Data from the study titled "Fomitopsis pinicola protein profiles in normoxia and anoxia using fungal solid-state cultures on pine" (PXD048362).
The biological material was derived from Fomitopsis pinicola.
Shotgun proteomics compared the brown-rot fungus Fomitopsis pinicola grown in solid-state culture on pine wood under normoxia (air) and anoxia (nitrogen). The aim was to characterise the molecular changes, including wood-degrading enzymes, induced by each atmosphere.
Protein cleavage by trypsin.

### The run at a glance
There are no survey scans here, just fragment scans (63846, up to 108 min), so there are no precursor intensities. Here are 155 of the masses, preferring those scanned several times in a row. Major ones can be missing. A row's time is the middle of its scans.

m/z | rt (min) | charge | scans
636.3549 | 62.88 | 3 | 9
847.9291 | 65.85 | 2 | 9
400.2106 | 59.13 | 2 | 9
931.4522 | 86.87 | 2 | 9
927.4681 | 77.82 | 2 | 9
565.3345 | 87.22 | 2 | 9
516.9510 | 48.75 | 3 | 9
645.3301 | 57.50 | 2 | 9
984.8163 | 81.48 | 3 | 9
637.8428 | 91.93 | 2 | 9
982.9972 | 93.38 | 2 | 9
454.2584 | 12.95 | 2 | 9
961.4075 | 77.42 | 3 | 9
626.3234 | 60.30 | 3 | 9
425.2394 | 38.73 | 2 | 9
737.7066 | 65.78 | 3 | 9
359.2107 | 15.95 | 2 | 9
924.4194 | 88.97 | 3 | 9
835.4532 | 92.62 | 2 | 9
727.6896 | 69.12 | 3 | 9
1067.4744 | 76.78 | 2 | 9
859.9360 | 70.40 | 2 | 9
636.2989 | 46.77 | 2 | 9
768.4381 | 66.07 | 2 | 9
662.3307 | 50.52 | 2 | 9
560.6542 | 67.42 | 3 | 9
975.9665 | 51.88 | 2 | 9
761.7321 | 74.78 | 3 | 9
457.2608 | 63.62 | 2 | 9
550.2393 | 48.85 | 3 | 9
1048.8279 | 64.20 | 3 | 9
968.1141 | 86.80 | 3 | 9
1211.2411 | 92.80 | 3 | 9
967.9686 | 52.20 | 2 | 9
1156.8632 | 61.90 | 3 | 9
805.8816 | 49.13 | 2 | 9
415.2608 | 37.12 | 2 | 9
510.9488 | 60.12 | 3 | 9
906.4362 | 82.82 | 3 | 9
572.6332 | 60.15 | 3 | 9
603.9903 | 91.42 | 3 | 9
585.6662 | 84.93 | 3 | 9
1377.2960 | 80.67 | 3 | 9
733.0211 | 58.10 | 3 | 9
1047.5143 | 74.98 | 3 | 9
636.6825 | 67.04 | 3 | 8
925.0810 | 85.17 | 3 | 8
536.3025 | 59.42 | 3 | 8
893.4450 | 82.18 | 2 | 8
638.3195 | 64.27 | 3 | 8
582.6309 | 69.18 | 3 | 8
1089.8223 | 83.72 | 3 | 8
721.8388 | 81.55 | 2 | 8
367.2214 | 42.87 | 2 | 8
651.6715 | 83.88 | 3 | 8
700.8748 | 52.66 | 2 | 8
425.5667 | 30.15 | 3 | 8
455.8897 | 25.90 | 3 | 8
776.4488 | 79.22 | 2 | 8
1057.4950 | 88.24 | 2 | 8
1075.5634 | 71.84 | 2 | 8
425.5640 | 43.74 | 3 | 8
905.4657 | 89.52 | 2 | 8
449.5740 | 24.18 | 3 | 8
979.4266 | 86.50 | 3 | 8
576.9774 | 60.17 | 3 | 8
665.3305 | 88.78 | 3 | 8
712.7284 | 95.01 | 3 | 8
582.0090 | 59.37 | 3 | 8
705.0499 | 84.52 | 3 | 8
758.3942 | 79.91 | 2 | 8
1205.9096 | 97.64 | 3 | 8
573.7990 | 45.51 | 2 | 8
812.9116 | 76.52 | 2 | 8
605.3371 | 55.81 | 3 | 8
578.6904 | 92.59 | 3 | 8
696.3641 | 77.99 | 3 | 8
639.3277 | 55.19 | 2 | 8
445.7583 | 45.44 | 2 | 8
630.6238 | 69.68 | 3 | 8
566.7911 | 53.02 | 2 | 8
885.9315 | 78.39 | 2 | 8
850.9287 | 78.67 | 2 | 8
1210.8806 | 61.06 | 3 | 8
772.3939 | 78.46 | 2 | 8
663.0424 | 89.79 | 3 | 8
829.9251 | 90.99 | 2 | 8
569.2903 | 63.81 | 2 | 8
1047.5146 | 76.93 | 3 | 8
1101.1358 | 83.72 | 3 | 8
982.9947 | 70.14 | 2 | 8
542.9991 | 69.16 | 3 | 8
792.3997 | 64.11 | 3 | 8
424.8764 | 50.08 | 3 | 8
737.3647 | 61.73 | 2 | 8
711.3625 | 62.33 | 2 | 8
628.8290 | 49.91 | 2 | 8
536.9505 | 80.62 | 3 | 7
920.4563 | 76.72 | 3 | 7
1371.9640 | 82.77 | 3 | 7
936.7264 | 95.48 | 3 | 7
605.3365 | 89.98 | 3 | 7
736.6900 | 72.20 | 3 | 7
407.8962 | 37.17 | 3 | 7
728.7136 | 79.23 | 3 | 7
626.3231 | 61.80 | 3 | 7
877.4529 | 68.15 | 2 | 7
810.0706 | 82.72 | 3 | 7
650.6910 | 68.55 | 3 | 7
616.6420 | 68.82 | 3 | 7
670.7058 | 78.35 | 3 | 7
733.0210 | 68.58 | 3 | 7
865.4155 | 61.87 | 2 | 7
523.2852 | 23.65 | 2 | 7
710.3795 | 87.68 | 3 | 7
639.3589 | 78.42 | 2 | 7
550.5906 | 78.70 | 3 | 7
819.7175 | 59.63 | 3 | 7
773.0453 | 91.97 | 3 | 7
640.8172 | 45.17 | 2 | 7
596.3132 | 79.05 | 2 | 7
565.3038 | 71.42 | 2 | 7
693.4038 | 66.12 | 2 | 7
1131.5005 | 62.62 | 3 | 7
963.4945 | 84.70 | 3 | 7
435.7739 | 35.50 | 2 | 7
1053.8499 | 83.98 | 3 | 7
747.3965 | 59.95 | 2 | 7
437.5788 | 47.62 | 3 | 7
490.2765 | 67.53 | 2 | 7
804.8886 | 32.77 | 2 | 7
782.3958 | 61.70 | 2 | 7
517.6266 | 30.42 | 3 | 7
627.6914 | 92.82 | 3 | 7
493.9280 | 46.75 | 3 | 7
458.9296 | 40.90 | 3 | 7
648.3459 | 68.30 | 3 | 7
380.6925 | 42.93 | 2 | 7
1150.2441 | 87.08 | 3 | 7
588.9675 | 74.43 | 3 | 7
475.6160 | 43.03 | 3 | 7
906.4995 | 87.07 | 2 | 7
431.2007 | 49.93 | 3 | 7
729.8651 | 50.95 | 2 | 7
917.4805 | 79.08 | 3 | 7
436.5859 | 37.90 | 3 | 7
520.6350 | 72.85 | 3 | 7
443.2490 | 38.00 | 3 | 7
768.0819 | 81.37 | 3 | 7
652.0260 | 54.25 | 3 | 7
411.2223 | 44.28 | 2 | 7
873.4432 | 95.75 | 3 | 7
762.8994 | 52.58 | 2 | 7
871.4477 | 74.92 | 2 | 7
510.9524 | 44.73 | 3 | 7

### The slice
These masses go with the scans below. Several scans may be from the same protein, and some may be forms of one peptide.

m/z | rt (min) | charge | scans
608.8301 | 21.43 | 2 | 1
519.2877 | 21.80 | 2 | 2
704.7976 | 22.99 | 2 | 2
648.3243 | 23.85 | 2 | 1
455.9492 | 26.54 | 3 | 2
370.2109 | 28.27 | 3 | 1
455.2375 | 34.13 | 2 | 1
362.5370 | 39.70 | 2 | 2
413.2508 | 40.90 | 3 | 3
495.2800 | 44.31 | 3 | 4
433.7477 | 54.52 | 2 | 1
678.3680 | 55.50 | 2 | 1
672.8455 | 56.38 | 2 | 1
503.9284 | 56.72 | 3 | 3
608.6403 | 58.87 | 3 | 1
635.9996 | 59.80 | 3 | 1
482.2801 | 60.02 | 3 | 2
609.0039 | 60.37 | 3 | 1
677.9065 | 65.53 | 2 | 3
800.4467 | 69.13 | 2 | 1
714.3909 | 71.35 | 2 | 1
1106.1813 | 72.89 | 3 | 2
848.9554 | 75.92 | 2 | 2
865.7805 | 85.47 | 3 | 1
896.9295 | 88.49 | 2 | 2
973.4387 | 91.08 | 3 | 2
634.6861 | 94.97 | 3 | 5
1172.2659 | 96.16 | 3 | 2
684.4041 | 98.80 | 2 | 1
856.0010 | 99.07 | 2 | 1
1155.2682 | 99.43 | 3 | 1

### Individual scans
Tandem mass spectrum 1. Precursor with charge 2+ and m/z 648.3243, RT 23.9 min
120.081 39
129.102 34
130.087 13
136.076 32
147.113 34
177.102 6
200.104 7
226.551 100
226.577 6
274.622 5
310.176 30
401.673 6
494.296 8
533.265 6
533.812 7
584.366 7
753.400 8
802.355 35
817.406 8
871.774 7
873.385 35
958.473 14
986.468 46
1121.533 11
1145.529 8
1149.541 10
Proposed sequence: RMEQAADALYK - 0.90
From: Pyruvate dehydrogenase E1 component subunit alpha (FOMPIDRAFT_1032244, S8E0E0, Fomitopsis schrenkii)
Matched peaks:
  986.468 b9
  873.385 b8
  802.355 b7
  129.102 y1-H2O
  147.113 y1
  136.076 immonium Y
  310.176 y2
  958.473 a9
  130.087 y1-NH3
  1121.533 y10-H2O
  1149.541 b10
  494.296 y4
  200.104 internal QA
  401.673 b7++

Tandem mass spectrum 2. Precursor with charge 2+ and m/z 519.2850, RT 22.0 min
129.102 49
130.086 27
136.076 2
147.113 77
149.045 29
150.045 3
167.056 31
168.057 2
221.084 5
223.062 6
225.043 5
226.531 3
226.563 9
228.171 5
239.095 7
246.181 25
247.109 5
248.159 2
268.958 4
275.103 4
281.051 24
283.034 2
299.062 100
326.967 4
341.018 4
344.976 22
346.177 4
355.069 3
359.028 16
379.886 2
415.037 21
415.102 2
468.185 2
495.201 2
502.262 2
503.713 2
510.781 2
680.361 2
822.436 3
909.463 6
Proposed sequence: KSAAGFDLTK - 0.99
From: D-lactate dehydrogenase (cytochrome) (FOMPIDRAFT_134292, S8ESF5, Fomitopsis schrenkii)
Matched peaks:
  147.113 y1
  129.102 y1-H2O
  130.086 y1-NH3
  909.463 y9
  822.436 y8
  248.159 y2
  680.361 y6

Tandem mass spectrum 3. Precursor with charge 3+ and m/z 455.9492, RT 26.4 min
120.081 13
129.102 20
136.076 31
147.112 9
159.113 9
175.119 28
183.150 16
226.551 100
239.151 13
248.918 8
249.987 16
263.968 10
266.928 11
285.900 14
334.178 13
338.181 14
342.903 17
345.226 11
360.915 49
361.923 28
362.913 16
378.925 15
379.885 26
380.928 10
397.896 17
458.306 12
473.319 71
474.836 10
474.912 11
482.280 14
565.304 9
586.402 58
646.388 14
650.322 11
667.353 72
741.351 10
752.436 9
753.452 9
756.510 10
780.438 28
Proposed sequence: VRPEQGLLGLRK - 0.99
From: 3-isopropylmalate dehydrogenase (FOMPIDRAFT_1025558, S8FBQ9, Fomitopsis schrenkii)
Matched peaks:
  667.353 b6
  473.319 y4
  586.402 y5
  780.438 b7
  129.102 y1-H2O
  482.280 b4
  334.178 b6++
  120.081 b2-NH3++
  239.151 b2-NH3
  650.322 b6-NH3
  756.510 y7
  147.112 y1

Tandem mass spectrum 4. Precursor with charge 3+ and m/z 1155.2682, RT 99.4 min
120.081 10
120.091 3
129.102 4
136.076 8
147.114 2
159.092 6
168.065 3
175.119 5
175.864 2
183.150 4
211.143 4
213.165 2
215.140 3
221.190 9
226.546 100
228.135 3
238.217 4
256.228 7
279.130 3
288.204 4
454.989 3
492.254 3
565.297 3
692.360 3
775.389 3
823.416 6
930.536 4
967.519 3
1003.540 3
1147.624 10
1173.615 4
Proposed sequence: not identified

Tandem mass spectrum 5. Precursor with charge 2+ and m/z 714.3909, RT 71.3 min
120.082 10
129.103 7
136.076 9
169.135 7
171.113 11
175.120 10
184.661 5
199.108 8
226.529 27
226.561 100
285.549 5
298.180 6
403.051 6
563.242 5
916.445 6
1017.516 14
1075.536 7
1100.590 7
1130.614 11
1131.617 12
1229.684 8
Proposed sequence: TPVIDDDALLISR - 0.90
From: F-box domain-containing protein (FOMPIDRAFT_1047669, S8FWH8, Fomitopsis schrenkii)
Matched peaks:
  1017.516 y9
  1131.617 y10 isotope
  1130.614 y10
  171.113 a2
  175.120 y1
  199.108 b2
  1229.684 y11
  298.180 b3

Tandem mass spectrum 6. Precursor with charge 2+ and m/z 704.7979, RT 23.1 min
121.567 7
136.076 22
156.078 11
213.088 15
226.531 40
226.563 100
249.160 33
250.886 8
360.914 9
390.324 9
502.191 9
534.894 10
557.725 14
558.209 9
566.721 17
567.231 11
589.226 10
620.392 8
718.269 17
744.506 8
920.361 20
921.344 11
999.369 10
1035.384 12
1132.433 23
Proposed sequence: LYPDTTESSSDGH - 0.99
From: D-lactate dehydrogenase (cytochrome) (FOMPIDRAFT_134292, S8ESF5, Fomitopsis schrenkii)
Matched peaks:
  249.160 a2
  1132.433 y11
  136.076 immonium Y
  920.361 y9
  566.721 y11++
  718.269 y7
  213.088 internal PD
  557.725 y11-H2O++
  1035.384 y10
  156.078 y1
  589.226 y6
  502.191 y5

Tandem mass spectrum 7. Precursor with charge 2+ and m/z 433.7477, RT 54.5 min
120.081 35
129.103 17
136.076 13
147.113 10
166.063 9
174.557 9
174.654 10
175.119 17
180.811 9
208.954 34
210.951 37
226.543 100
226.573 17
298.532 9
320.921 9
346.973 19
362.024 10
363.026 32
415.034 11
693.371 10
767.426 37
Proposed sequence: no confident match

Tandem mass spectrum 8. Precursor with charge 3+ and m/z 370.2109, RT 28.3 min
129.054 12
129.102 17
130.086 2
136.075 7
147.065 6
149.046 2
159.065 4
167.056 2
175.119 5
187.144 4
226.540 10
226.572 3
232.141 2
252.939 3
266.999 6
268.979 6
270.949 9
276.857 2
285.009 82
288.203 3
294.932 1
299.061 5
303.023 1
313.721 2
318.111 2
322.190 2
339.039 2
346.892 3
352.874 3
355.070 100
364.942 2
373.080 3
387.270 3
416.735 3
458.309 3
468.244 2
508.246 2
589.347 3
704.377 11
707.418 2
Proposed sequence: IYKDMAVIR - 0.90
From: Pyruvate dehydrogenase E1 component subunit alpha (FOMPIDRAFT_1032244, S8E0E0, Fomitopsis schrenkii)
Matched peaks:
  704.377 y6
  136.075 immonium Y
  175.119 y1
  387.270 y3
  589.347 y5
  288.203 y2
  416.735 y7++
  458.309 y4

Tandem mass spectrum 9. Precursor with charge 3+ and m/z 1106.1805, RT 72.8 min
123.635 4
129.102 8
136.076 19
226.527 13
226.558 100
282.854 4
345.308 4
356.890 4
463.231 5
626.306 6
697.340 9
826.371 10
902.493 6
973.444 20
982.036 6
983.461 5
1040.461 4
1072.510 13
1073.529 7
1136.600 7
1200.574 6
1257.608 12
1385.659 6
Proposed sequence: YLEKPVATYAMYGDGASNQGQVFEAYNMAK - 0.90
From: Pyruvate dehydrogenase E1 component subunit alpha (FOMPIDRAFT_1032244, S8E0E0, Fomitopsis schrenkii)
Matched peaks:
  973.444 y8
  136.076 immonium Y
  1072.510 y9
  1257.608 y11
  826.371 y7
  697.340 y6
  129.102 y1-H2O
  1136.600 b10
  1200.574 y10
  1385.659 y12
  626.306 y5
  902.493 b8
  463.231 y4

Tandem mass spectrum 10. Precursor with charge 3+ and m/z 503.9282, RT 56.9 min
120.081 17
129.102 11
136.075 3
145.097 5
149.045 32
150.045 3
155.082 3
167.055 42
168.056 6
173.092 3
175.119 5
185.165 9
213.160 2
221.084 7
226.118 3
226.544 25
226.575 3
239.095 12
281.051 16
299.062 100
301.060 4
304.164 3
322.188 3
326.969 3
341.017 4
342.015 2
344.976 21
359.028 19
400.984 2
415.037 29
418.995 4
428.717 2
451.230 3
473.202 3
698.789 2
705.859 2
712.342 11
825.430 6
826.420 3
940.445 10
Proposed sequence: VLDNKDIGGFEFR - 0.99
From: 3-isopropylmalate dehydrogenase (FOMPIDRAFT_1025558, S8FBQ9, Fomitopsis schrenkii)
Matched peaks:
  120.081 immonium F
  712.342 y6
  940.445 y8
  185.165 a2
  825.430 y7
  175.119 y1
  322.188 y2
  226.118 y3++
  451.230 y3
  705.859 y12++
  213.160 b2

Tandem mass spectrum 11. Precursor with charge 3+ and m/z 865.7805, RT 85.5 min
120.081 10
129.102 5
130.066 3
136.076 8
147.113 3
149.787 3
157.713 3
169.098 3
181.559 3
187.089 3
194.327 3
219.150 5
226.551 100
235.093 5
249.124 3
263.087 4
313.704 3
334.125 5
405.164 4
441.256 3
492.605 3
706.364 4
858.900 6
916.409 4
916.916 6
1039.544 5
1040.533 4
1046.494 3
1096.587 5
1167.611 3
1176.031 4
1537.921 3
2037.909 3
Proposed sequence: MMAAINSAGEVSRPLPISDTLFFK - 0.90
From: D-lactate dehydrogenase (cytochrome) (FOMPIDRAFT_134292, S8ESF5, Fomitopsis schrenkii)
Matched peaks:
  120.081 immonium F
  1039.544 y19++
  235.093 a2
  334.125 b3
  129.102 y1-H2O
  263.087 b2
  405.164 b4
  441.256 y3
  147.113 y1

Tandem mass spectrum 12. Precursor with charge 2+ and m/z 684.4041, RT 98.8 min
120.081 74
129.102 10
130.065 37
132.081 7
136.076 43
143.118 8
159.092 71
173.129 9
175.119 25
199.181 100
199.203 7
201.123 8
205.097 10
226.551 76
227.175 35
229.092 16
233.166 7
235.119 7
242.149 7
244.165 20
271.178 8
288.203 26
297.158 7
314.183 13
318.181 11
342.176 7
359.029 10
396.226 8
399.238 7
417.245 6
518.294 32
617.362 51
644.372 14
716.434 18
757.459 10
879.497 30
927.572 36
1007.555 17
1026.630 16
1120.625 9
Proposed sequence: GGNLVGLLGELLGR - 0.90
From: Pyruvate dehydrogenase E1 component subunit alpha (FOMPIDRAFT_1032244, S8E0E0, Fomitopsis schrenkii)
Matched peaks:
  927.572 y9
  175.119 y1
  229.092 b3
  1026.630 y10
  644.372 y6
  314.183 a4
  757.459 y7
  342.176 b4

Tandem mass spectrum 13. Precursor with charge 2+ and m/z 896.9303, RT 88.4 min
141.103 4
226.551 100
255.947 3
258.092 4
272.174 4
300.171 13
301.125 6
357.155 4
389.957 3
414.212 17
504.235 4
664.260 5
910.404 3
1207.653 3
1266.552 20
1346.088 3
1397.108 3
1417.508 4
Proposed sequence: LWNLPC(+57.02)VFVC(+57.02)ENNK - 0.90
From: Pyruvate dehydrogenase E1 component subunit alpha (FOMPIDRAFT_1032244, S8E0E0, Fomitopsis schrenkii)
Matched peaks:
  1266.552 y10
  414.212 b3
  300.171 b2
  664.260 y5
  272.174 a2
  357.155 internal PC(+57.02)V
  504.235 y4
  910.404 y7

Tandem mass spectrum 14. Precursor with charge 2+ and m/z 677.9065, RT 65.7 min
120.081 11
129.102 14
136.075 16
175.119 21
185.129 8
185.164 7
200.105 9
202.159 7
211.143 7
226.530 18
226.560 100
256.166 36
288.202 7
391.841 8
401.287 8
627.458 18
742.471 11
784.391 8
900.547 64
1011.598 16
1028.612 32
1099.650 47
Proposed sequence: AAIAQGTDIIIIR - 0.99
From: 3-isopropylmalate dehydrogenase (FOMPIDRAFT_1025558, S8FBQ9, Fomitopsis schrenkii)
Matched peaks:
  900.547 y8
  1099.650 y10
  256.166 b3
  1028.612 y9
  175.119 y1
  627.458 y5
  1011.598 y9-NH3
  742.471 y6
  200.105 internal AQ
  185.129 internal AI
  401.287 y3
  288.202 y2

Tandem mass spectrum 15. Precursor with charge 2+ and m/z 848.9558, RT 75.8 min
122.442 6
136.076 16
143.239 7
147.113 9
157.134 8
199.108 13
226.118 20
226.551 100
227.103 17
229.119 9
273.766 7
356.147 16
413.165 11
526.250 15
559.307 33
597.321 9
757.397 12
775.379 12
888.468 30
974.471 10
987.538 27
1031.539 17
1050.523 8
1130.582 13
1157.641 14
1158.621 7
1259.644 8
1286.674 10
Proposed sequence: ALPEEGLVLTDPDSLK - 0.90
From: D-lactate dehydrogenase (cytochrome) (FOMPIDRAFT_134292, S8ESF5, Fomitopsis schrenkii)
Matched peaks:
  559.307 y5
  888.468 y8
  987.538 y9
  356.147 internal PEE
  526.250 internal PEEGL
  1157.641 y11
  775.379 y7
  413.165 internal PEEG
  1286.674 y12
  147.113 y1
  157.134 a2

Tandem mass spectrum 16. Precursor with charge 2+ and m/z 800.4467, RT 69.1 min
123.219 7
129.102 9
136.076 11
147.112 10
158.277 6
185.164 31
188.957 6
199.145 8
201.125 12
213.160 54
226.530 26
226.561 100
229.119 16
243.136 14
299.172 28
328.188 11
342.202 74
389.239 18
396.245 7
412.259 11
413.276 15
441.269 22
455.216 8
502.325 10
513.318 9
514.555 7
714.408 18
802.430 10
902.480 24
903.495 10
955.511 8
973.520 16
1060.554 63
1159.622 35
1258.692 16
Proposed sequence: VLEVVSATSPDIELK - 0.99
From: 3-isopropylmalate dehydrogenase (FOMPIDRAFT_1025558, S8FBQ9, Fomitopsis schrenkii)
Matched peaks:
  342.202 b3
  1060.554 y10
  213.160 b2
  1159.622 y11
  185.164 a2
  902.480 y8
  441.269 b4
  714.408 y6
  389.239 y3
  1258.692 y12
  973.520 y9
  229.119 internal EV
  413.276 a4
  243.136 internal LE
  201.125 internal EV-CO
  328.188 internal EVV
  147.112 y1
  502.325 y4
  129.102 y1-H2O
  455.216 internal PDIE
  199.145 internal VV
  955.511 y9-H2O

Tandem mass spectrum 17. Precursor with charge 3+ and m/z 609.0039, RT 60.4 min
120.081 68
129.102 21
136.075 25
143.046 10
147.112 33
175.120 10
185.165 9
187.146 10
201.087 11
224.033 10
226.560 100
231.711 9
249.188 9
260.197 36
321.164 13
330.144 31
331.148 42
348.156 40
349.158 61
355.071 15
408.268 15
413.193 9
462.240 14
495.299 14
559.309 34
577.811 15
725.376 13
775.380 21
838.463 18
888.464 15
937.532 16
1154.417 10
Compared with scan 15, this peptide measures about 128.09 Da heavier. Recurring here: that scan's y1, y5, y7 and y8.
Proposed sequence: KALPEEGLVLTDPDSLK - 0.90
From: D-lactate dehydrogenase (cytochrome) (FOMPIDRAFT_134292, S8ESF5, Fomitopsis schrenkii)
Matched peaks:
  260.197 y2
  559.309 y5
  147.112 y1
  129.102 y1-H2O
  775.380 y7
  838.463 b8
  937.532 b9
  888.464 y8
  725.376 b7

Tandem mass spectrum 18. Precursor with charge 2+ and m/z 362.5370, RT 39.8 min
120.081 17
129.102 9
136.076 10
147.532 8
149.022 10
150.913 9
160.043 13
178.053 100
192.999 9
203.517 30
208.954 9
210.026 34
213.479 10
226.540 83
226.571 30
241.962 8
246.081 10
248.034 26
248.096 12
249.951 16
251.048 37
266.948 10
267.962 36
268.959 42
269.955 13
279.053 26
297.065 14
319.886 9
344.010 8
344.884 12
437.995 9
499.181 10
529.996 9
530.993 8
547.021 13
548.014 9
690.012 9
Proposed sequence: no reliable match

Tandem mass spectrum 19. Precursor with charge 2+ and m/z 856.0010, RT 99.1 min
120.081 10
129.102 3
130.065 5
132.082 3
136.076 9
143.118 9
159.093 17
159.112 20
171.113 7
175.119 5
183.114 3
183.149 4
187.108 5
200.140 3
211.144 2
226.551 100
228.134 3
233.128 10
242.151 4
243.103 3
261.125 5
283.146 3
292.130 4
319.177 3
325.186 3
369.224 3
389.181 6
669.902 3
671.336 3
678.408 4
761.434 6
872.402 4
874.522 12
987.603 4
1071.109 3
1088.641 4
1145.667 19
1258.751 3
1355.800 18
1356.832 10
Proposed sequence: GIANPIGTILSAAMLLR - 0.99
From: 3-isopropylmalate dehydrogenase (FOMPIDRAFT_1025558, S8FBQ9, Fomitopsis schrenkii)
Matched peaks:
  1145.667 y11
  1355.800 y13
  874.522 y8
  143.118 a2
  171.113 b2
  761.434 y7
  175.119 y1
  678.408 y13++
  987.603 y9
  1088.641 y10
  242.151 b3
  1258.751 y12
  325.186 internal NPI
  669.902 y13-NH3++

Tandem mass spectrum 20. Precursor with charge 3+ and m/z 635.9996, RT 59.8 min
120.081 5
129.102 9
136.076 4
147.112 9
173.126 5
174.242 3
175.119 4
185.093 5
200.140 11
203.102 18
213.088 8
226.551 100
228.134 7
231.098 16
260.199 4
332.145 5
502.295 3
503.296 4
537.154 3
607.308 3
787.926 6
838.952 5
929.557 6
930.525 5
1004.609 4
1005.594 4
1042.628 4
Proposed sequence: TETPDLNMTVTKDSLLK - 0.90
From: Pyruvate dehydrogenase E1 component subunit alpha (FOMPIDRAFT_1032244, S8E0E0, Fomitopsis schrenkii)
Matched peaks:
  203.102 a2
  231.098 b2
  147.112 y1
  129.102 y1-H2O
  213.088 b2-H2O
  787.926 y14++
  332.145 b3
  260.199 y2
  1004.609 y9

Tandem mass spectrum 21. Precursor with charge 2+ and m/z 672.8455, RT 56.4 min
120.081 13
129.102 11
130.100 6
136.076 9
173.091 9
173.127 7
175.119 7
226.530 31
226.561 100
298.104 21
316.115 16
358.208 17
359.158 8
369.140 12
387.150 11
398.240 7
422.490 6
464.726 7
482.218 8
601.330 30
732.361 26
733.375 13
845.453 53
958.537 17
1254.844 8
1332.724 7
Proposed sequence: EADAILMGSVGGPK - 0.90
From: 3-isopropylmalate dehydrogenase (FOMPIDRAFT_1025558, S8FBQ9, Fomitopsis schrenkii)
Matched peaks:
  845.453 y9
  601.330 y7
  298.104 b3-H2O
  958.537 y10
  358.208 y4
  316.115 b3
  369.140 b4-H2O
  129.102 y1-H2O
  387.150 b4
  173.091 a2
  482.218 b5-H2O
  359.158 a4

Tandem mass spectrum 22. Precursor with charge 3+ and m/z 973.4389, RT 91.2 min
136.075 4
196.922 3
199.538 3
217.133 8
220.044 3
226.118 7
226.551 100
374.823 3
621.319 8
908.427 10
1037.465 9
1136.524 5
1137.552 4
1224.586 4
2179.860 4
Proposed sequence: ASPFPEDDKMWTDVYVEGTEPAFMR - 0.60; something unlisted - 0.40
From: Pyruvate dehydrogenase E1 component subunit alpha (FOMPIDRAFT_1032244, S8E0E0, Fomitopsis schrenkii), if the peptide is right
Matched peaks:
  908.427 y8
  1037.465 y9
  621.319 y5
  1136.524 y10
  136.075 immonium Y

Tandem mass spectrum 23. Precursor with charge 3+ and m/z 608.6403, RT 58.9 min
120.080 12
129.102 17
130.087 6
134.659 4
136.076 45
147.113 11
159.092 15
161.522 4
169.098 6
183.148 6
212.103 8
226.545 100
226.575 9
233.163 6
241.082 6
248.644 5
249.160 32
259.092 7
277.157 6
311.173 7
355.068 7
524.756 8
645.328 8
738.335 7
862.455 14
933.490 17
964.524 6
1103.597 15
Proposed sequence: YIEEWGLATEEDIKK - 0.90
From: Pyruvate dehydrogenase E1 component subunit alpha (FOMPIDRAFT_1032244, S8E0E0, Fomitopsis schrenkii)
Matched peaks:
  136.076 immonium Y
  249.160 a2
  933.490 y8
  129.102 y1-H2O
  159.092 immonium W
  1103.597 y10
  862.455 y7
  147.113 y1
  259.092 internal EE
  241.082 internal EE-H2O
  130.087 y1-NH3
  277.157 b2

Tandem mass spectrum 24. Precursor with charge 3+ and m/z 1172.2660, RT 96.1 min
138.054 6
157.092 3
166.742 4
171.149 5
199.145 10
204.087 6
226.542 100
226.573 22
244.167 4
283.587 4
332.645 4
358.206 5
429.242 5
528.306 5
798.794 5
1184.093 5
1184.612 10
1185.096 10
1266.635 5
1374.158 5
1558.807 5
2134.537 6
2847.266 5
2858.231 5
Proposed sequence: VVVETLQSEYPQLTLDHTLVDSASMVMVANPK - 0.60; something unlisted - 0.40
From: 3-isopropylmalate dehydrogenase (FOMPIDRAFT_1025558, S8FBQ9, Fomitopsis schrenkii), if the peptide is right
Matched peaks:
  199.145 b2
  171.149 a2
  358.206 y3
  528.306 b5
  1184.093 y22++
  429.242 y4
  244.167 y2

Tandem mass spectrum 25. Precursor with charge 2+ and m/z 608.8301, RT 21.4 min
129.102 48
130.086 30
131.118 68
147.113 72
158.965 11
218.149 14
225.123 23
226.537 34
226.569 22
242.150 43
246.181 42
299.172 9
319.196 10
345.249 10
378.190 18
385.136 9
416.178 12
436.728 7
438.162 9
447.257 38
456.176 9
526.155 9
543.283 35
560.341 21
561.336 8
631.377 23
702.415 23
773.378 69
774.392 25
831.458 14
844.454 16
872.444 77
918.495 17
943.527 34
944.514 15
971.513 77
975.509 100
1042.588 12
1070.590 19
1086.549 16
Proposed sequence: IQGSEAAIGATAK - 0.99
From: D-lactate dehydrogenase (cytochrome) (FOMPIDRAFT_134292, S8ESF5, Fomitopsis schrenkii)
Matched peaks:
  975.509 y11
  147.113 y1
  129.102 y1-H2O
  242.150 b2
  447.257 y5
  543.283 y12-H2O++
  130.086 y1-NH3
  702.415 y8
  225.123 b2-NH3
  631.377 y7
  560.341 y6
  918.495 y10
  1086.549 y12-NH3
  831.458 y9
  218.149 y2
  319.196 y3
  299.172 b3
Likely co-fragmented peptide: RGTEVTEVVVK, 2+, precursor 608.85. Ions: y2 246.181, y3 345.249, b7 773.378, b8 872.444, b9 971.513, b10 1070.590

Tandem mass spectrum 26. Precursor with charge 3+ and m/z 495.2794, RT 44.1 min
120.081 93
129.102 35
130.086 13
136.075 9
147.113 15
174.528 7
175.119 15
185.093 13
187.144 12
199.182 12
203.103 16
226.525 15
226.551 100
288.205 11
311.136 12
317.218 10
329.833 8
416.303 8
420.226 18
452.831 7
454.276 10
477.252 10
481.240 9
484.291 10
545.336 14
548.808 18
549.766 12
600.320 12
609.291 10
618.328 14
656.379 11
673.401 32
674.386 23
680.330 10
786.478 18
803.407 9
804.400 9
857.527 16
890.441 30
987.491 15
Proposed sequence: QEIQQAIQELRK - 0.99
From: D-lactate dehydrogenase (cytochrome) (FOMPIDRAFT_134292, S8ESF5, Fomitopsis schrenkii)
Matched peaks:
  129.102 y1-H2O
  673.401 y5
  786.478 y6
  548.808 y9-NH3++
  857.527 y7
  147.113 y1
  545.336 y4
  130.086 y1-NH3
  656.379 y5-NH3
  680.330 b6-H2O
  484.291 y8-H2O++
  609.291 b5-H2O
  481.240 b4-H2O
  416.303 y3

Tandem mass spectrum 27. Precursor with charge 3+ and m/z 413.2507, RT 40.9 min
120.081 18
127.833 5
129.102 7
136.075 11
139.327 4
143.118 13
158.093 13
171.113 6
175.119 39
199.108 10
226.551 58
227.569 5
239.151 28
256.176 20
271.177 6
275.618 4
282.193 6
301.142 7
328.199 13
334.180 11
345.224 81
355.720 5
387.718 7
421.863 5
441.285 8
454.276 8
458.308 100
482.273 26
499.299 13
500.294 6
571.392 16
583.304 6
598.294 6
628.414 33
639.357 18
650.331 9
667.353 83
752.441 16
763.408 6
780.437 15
Relative to scan 3, the neutral mass is about 128.10 Da lighter. Recurring here: that scan's b4, b6, b6++ and b7. Moved by the same mass: scan 3's y4 to 345.224 (y3 here), y5 to 458.308 (y4 here), y7 to 628.414 (y6 here).
Proposed sequence: VRPEQGLLGLR - 0.99
From: 3-isopropylmalate dehydrogenase (FOMPIDRAFT_1025558, S8FBQ9, Fomitopsis schrenkii)
Matched peaks:
  458.308 y4
  667.353 b6
  345.224 y3
  175.119 y1
  628.414 y6
  239.151 b2-NH3
  482.273 b4
  256.176 b2
  120.081 b2-NH3++
  639.357 a6
  571.392 y5
  752.441 a7
  780.437 b7
  143.118 internal GL-CO
  158.093 y1-NH3
  328.199 y3-NH3
  334.180 b6++
  650.331 b6-NH3
  454.276 a4
  441.285 y4-NH3
  171.113 internal GL
  763.408 b7-NH3
  271.177 y2-NH3

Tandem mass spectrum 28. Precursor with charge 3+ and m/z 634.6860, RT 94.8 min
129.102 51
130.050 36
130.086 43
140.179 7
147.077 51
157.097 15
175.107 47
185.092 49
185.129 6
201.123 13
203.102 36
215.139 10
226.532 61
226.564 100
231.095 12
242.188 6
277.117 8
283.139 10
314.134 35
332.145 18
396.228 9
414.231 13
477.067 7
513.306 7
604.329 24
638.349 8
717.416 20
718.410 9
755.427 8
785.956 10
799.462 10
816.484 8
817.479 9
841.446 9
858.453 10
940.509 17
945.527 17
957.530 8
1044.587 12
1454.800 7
Proposed sequence: TTEIGDKIVEVLKESLQ - 0.99
From: 3-isopropylmalate dehydrogenase (FOMPIDRAFT_1025558, S8FBQ9, Fomitopsis schrenkii)
Matched peaks:
  147.077 y1
  185.092 b2-H2O
  175.107 a2
  203.102 b2
  130.050 y1-NH3
  314.134 b3-H2O
  604.329 y5
  717.416 y6
  332.145 b3
  945.527 y8
  940.509 b9-NH3
  201.123 internal SL
  231.095 internal TE
  1044.587 y9
  785.956 y14++
  858.453 b8
  799.462 y7-NH3
  816.484 y7
  957.530 b9
  242.188 internal KI

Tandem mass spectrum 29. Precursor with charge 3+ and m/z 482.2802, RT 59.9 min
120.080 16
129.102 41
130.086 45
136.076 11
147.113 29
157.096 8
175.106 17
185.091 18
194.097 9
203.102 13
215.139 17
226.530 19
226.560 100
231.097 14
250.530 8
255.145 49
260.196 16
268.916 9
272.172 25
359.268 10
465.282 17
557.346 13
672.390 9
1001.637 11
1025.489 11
Against scan 28, the neutral mass is about 457.22 Da lighter. Recurring here: that scan's b2. Moved by the same mass, divided by the ion's charge: scan 28's y5 to 147.113 (y1 here), y6 to 260.196 (y2 here), y7 to 359.268 (y3 here), y14++ to 557.346 (y10++ here).
Proposed sequence: TTEIGDKIVEVLK - 0.99
From: 3-isopropylmalate dehydrogenase (FOMPIDRAFT_1025558, S8FBQ9, Fomitopsis schrenkii)
Matched peaks:
  130.086 y1-NH3
  129.102 y1-H2O
  147.113 y1
  185.091 b2-H2O
  175.106 a2
  260.196 y2
  203.102 b2
  557.346 y10++
  359.268 y3
  672.390 y12++

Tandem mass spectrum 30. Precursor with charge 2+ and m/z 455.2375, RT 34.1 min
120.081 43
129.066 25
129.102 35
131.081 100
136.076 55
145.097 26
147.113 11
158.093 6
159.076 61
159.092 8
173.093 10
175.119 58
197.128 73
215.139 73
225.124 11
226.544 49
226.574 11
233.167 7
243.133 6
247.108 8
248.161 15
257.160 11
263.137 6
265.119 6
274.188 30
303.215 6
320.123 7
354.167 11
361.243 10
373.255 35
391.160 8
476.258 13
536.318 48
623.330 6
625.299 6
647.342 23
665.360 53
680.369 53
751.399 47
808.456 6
Proposed sequence: SAAGFDLTK - 0.99
From: D-lactate dehydrogenase (cytochrome) (FOMPIDRAFT_134292, S8ESF5, Fomitopsis schrenkii)
Matched peaks:
  131.081 a2
  159.076 b2
  751.399 y7
  120.081 immonium F
  129.102 y1-H2O
  248.161 y2
  147.113 y1
  361.243 y3
  391.160 internal AGFD
  320.123 internal GFD

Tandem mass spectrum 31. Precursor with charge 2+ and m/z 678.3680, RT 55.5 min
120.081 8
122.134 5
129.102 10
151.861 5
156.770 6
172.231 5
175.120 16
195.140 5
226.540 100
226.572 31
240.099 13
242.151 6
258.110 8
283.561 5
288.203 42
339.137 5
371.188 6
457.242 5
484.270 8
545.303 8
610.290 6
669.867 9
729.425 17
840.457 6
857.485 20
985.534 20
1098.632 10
Relative to scan 26, the neutral mass is about 128.09 Da lighter. Shifted by that mass: scan 26's y3 to 288.203 (y2 here), y5 to 545.303 (y4 here), y7 to 729.425 (y6 here).
Proposed sequence: QEIQQAIQELR - 0.99
From: D-lactate dehydrogenase (cytochrome) (FOMPIDRAFT_134292, S8ESF5, Fomitopsis schrenkii)
Matched peaks:
  288.203 y2
  857.485 y7
  985.534 y8
  729.425 y6
  175.120 y1
  240.099 b2-H2O
  1098.632 y9
  669.867 p-NH3++
  258.110 b2
  484.270 y8-H2O++
  545.303 y4
  610.290 b5-NH3
  840.457 y7-NH3
  242.151 internal IQ
  371.188 b3

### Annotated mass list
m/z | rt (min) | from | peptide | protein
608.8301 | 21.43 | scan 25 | IQGSEAAIGATAK | D-lactate dehydrogenase (cytochrome) (S8ESF5)
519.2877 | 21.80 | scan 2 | KSAAGFDLTK | D-lactate dehydrogenase (cytochrome) (S8ESF5)
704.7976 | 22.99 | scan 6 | LYPDTTESSSDGH | D-lactate dehydrogenase (cytochrome) (S8ESF5)
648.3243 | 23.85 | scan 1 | RMEQAADALYK | Pyruvate dehydrogenase E1 component subunit alpha (S8E0E0)
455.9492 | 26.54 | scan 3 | VRPEQGLLGLRK | 3-isopropylmalate dehydrogenase (S8FBQ9)
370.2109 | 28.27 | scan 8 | IYKDMAVIR | Pyruvate dehydrogenase E1 component subunit alpha (S8E0E0)
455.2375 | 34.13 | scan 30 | SAAGFDLTK | D-lactate dehydrogenase (cytochrome) (S8ESF5)
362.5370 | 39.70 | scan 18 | unknown | -
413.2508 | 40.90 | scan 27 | VRPEQGLLGLR | 3-isopropylmalate dehydrogenase (S8FBQ9)
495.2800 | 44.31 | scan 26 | QEIQQAIQELRK | D-lactate dehydrogenase (cytochrome) (S8ESF5)
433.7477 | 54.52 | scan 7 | unknown | -
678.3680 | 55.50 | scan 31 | QEIQQAIQELR | D-lactate dehydrogenase (cytochrome) (S8ESF5)
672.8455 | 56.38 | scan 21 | EADAILMGSVGGPK | 3-isopropylmalate dehydrogenase (S8FBQ9)
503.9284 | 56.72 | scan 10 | VLDNKDIGGFEFR | 3-isopropylmalate dehydrogenase (S8FBQ9)
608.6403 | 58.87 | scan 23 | YIEEWGLATEEDIKK | Pyruvate dehydrogenase E1 component subunit alpha (S8E0E0)
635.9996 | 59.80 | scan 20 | TETPDLNMTVTKDSLLK | Pyruvate dehydrogenase E1 component subunit alpha (S8E0E0)
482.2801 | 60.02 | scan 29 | TTEIGDKIVEVLK | 3-isopropylmalate dehydrogenase (S8FBQ9)
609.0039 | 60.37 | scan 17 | KALPEEGLVLTDPDSLK | D-lactate dehydrogenase (cytochrome) (S8ESF5)
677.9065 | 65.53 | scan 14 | AAIAQGTDIIIIR | 3-isopropylmalate dehydrogenase (S8FBQ9)
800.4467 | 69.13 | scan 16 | VLEVVSATSPDIELK | 3-isopropylmalate dehydrogenase (S8FBQ9)
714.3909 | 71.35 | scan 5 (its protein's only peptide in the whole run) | TPVIDDDALLISR | F-box domain-containing protein (S8FWH8) (rests on one peptide)
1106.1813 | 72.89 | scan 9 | YLEKPVATYAMYGDGASNQGQVFEAYNMAK | Pyruvate dehydrogenase E1 component subunit alpha (S8E0E0)
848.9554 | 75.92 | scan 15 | ALPEEGLVLTDPDSLK | D-lactate dehydrogenase (cytochrome) (S8ESF5)
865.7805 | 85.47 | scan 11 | MMAAINSAGEVSRPLPISDTLFFK | D-lactate dehydrogenase (cytochrome) (S8ESF5)
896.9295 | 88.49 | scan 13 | LWNLPC(+57.02)VFVC(+57.02)ENNK | Pyruvate dehydrogenase E1 component subunit alpha (S8E0E0)
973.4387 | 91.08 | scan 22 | ASPFPEDDKMWTDVYVEGTEPAFMR (uncertain) | Pyruvate dehydrogenase E1 component subunit alpha (S8E0E0), if the peptide is right
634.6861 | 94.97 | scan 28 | TTEIGDKIVEVLKESLQ | 3-isopropylmalate dehydrogenase (S8FBQ9)
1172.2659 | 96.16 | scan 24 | VVVETLQSEYPQLTLDHTLVDSASMVMVANPK (uncertain) | 3-isopropylmalate dehydrogenase (S8FBQ9), if the peptide is right
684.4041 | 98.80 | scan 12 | GGNLVGLLGELLGR | Pyruvate dehydrogenase E1 component subunit alpha (S8E0E0)
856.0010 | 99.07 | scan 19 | GIANPIGTILSAAMLLR | 3-isopropylmalate dehydrogenase (S8FBQ9)
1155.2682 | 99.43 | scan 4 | unknown | -

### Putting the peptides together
- Scans 1, 8, 9, 12, 13, 20 and 23: 7 peptides of Pyruvate dehydrogenase E1 component subunit alpha (FOMPIDRAFT_1032244, S8E0E0, Fomitopsis schrenkii). These scans cover residues 56-92, 137-150, 192-235 and 332-346 of its 400 residues. Scan 22 may belong here too.
- Scans 2, 6, 11, 15, 17, 25, 26, 30 and 31: 9 peptides of D-lactate dehydrogenase (cytochrome) (FOMPIDRAFT_134292, S8ESF5, Fomitopsis schrenkii). These scans cover residues 64-91, 252-261, 325-361 and 525-537 of its 537 residues.
- Scans 3, 10, 14, 16, 19, 21, 27, 28 and 29: 9 peptides of 3-isopropylmalate dehydrogenase (FOMPIDRAFT_1025558, S8FBQ9, Fomitopsis schrenkii). These scans cover residues 27-41, 69-82, 89-100, 126-138, 311-327, 346-358 and 368-384 of its 384 residues. Scan 24 may belong here too.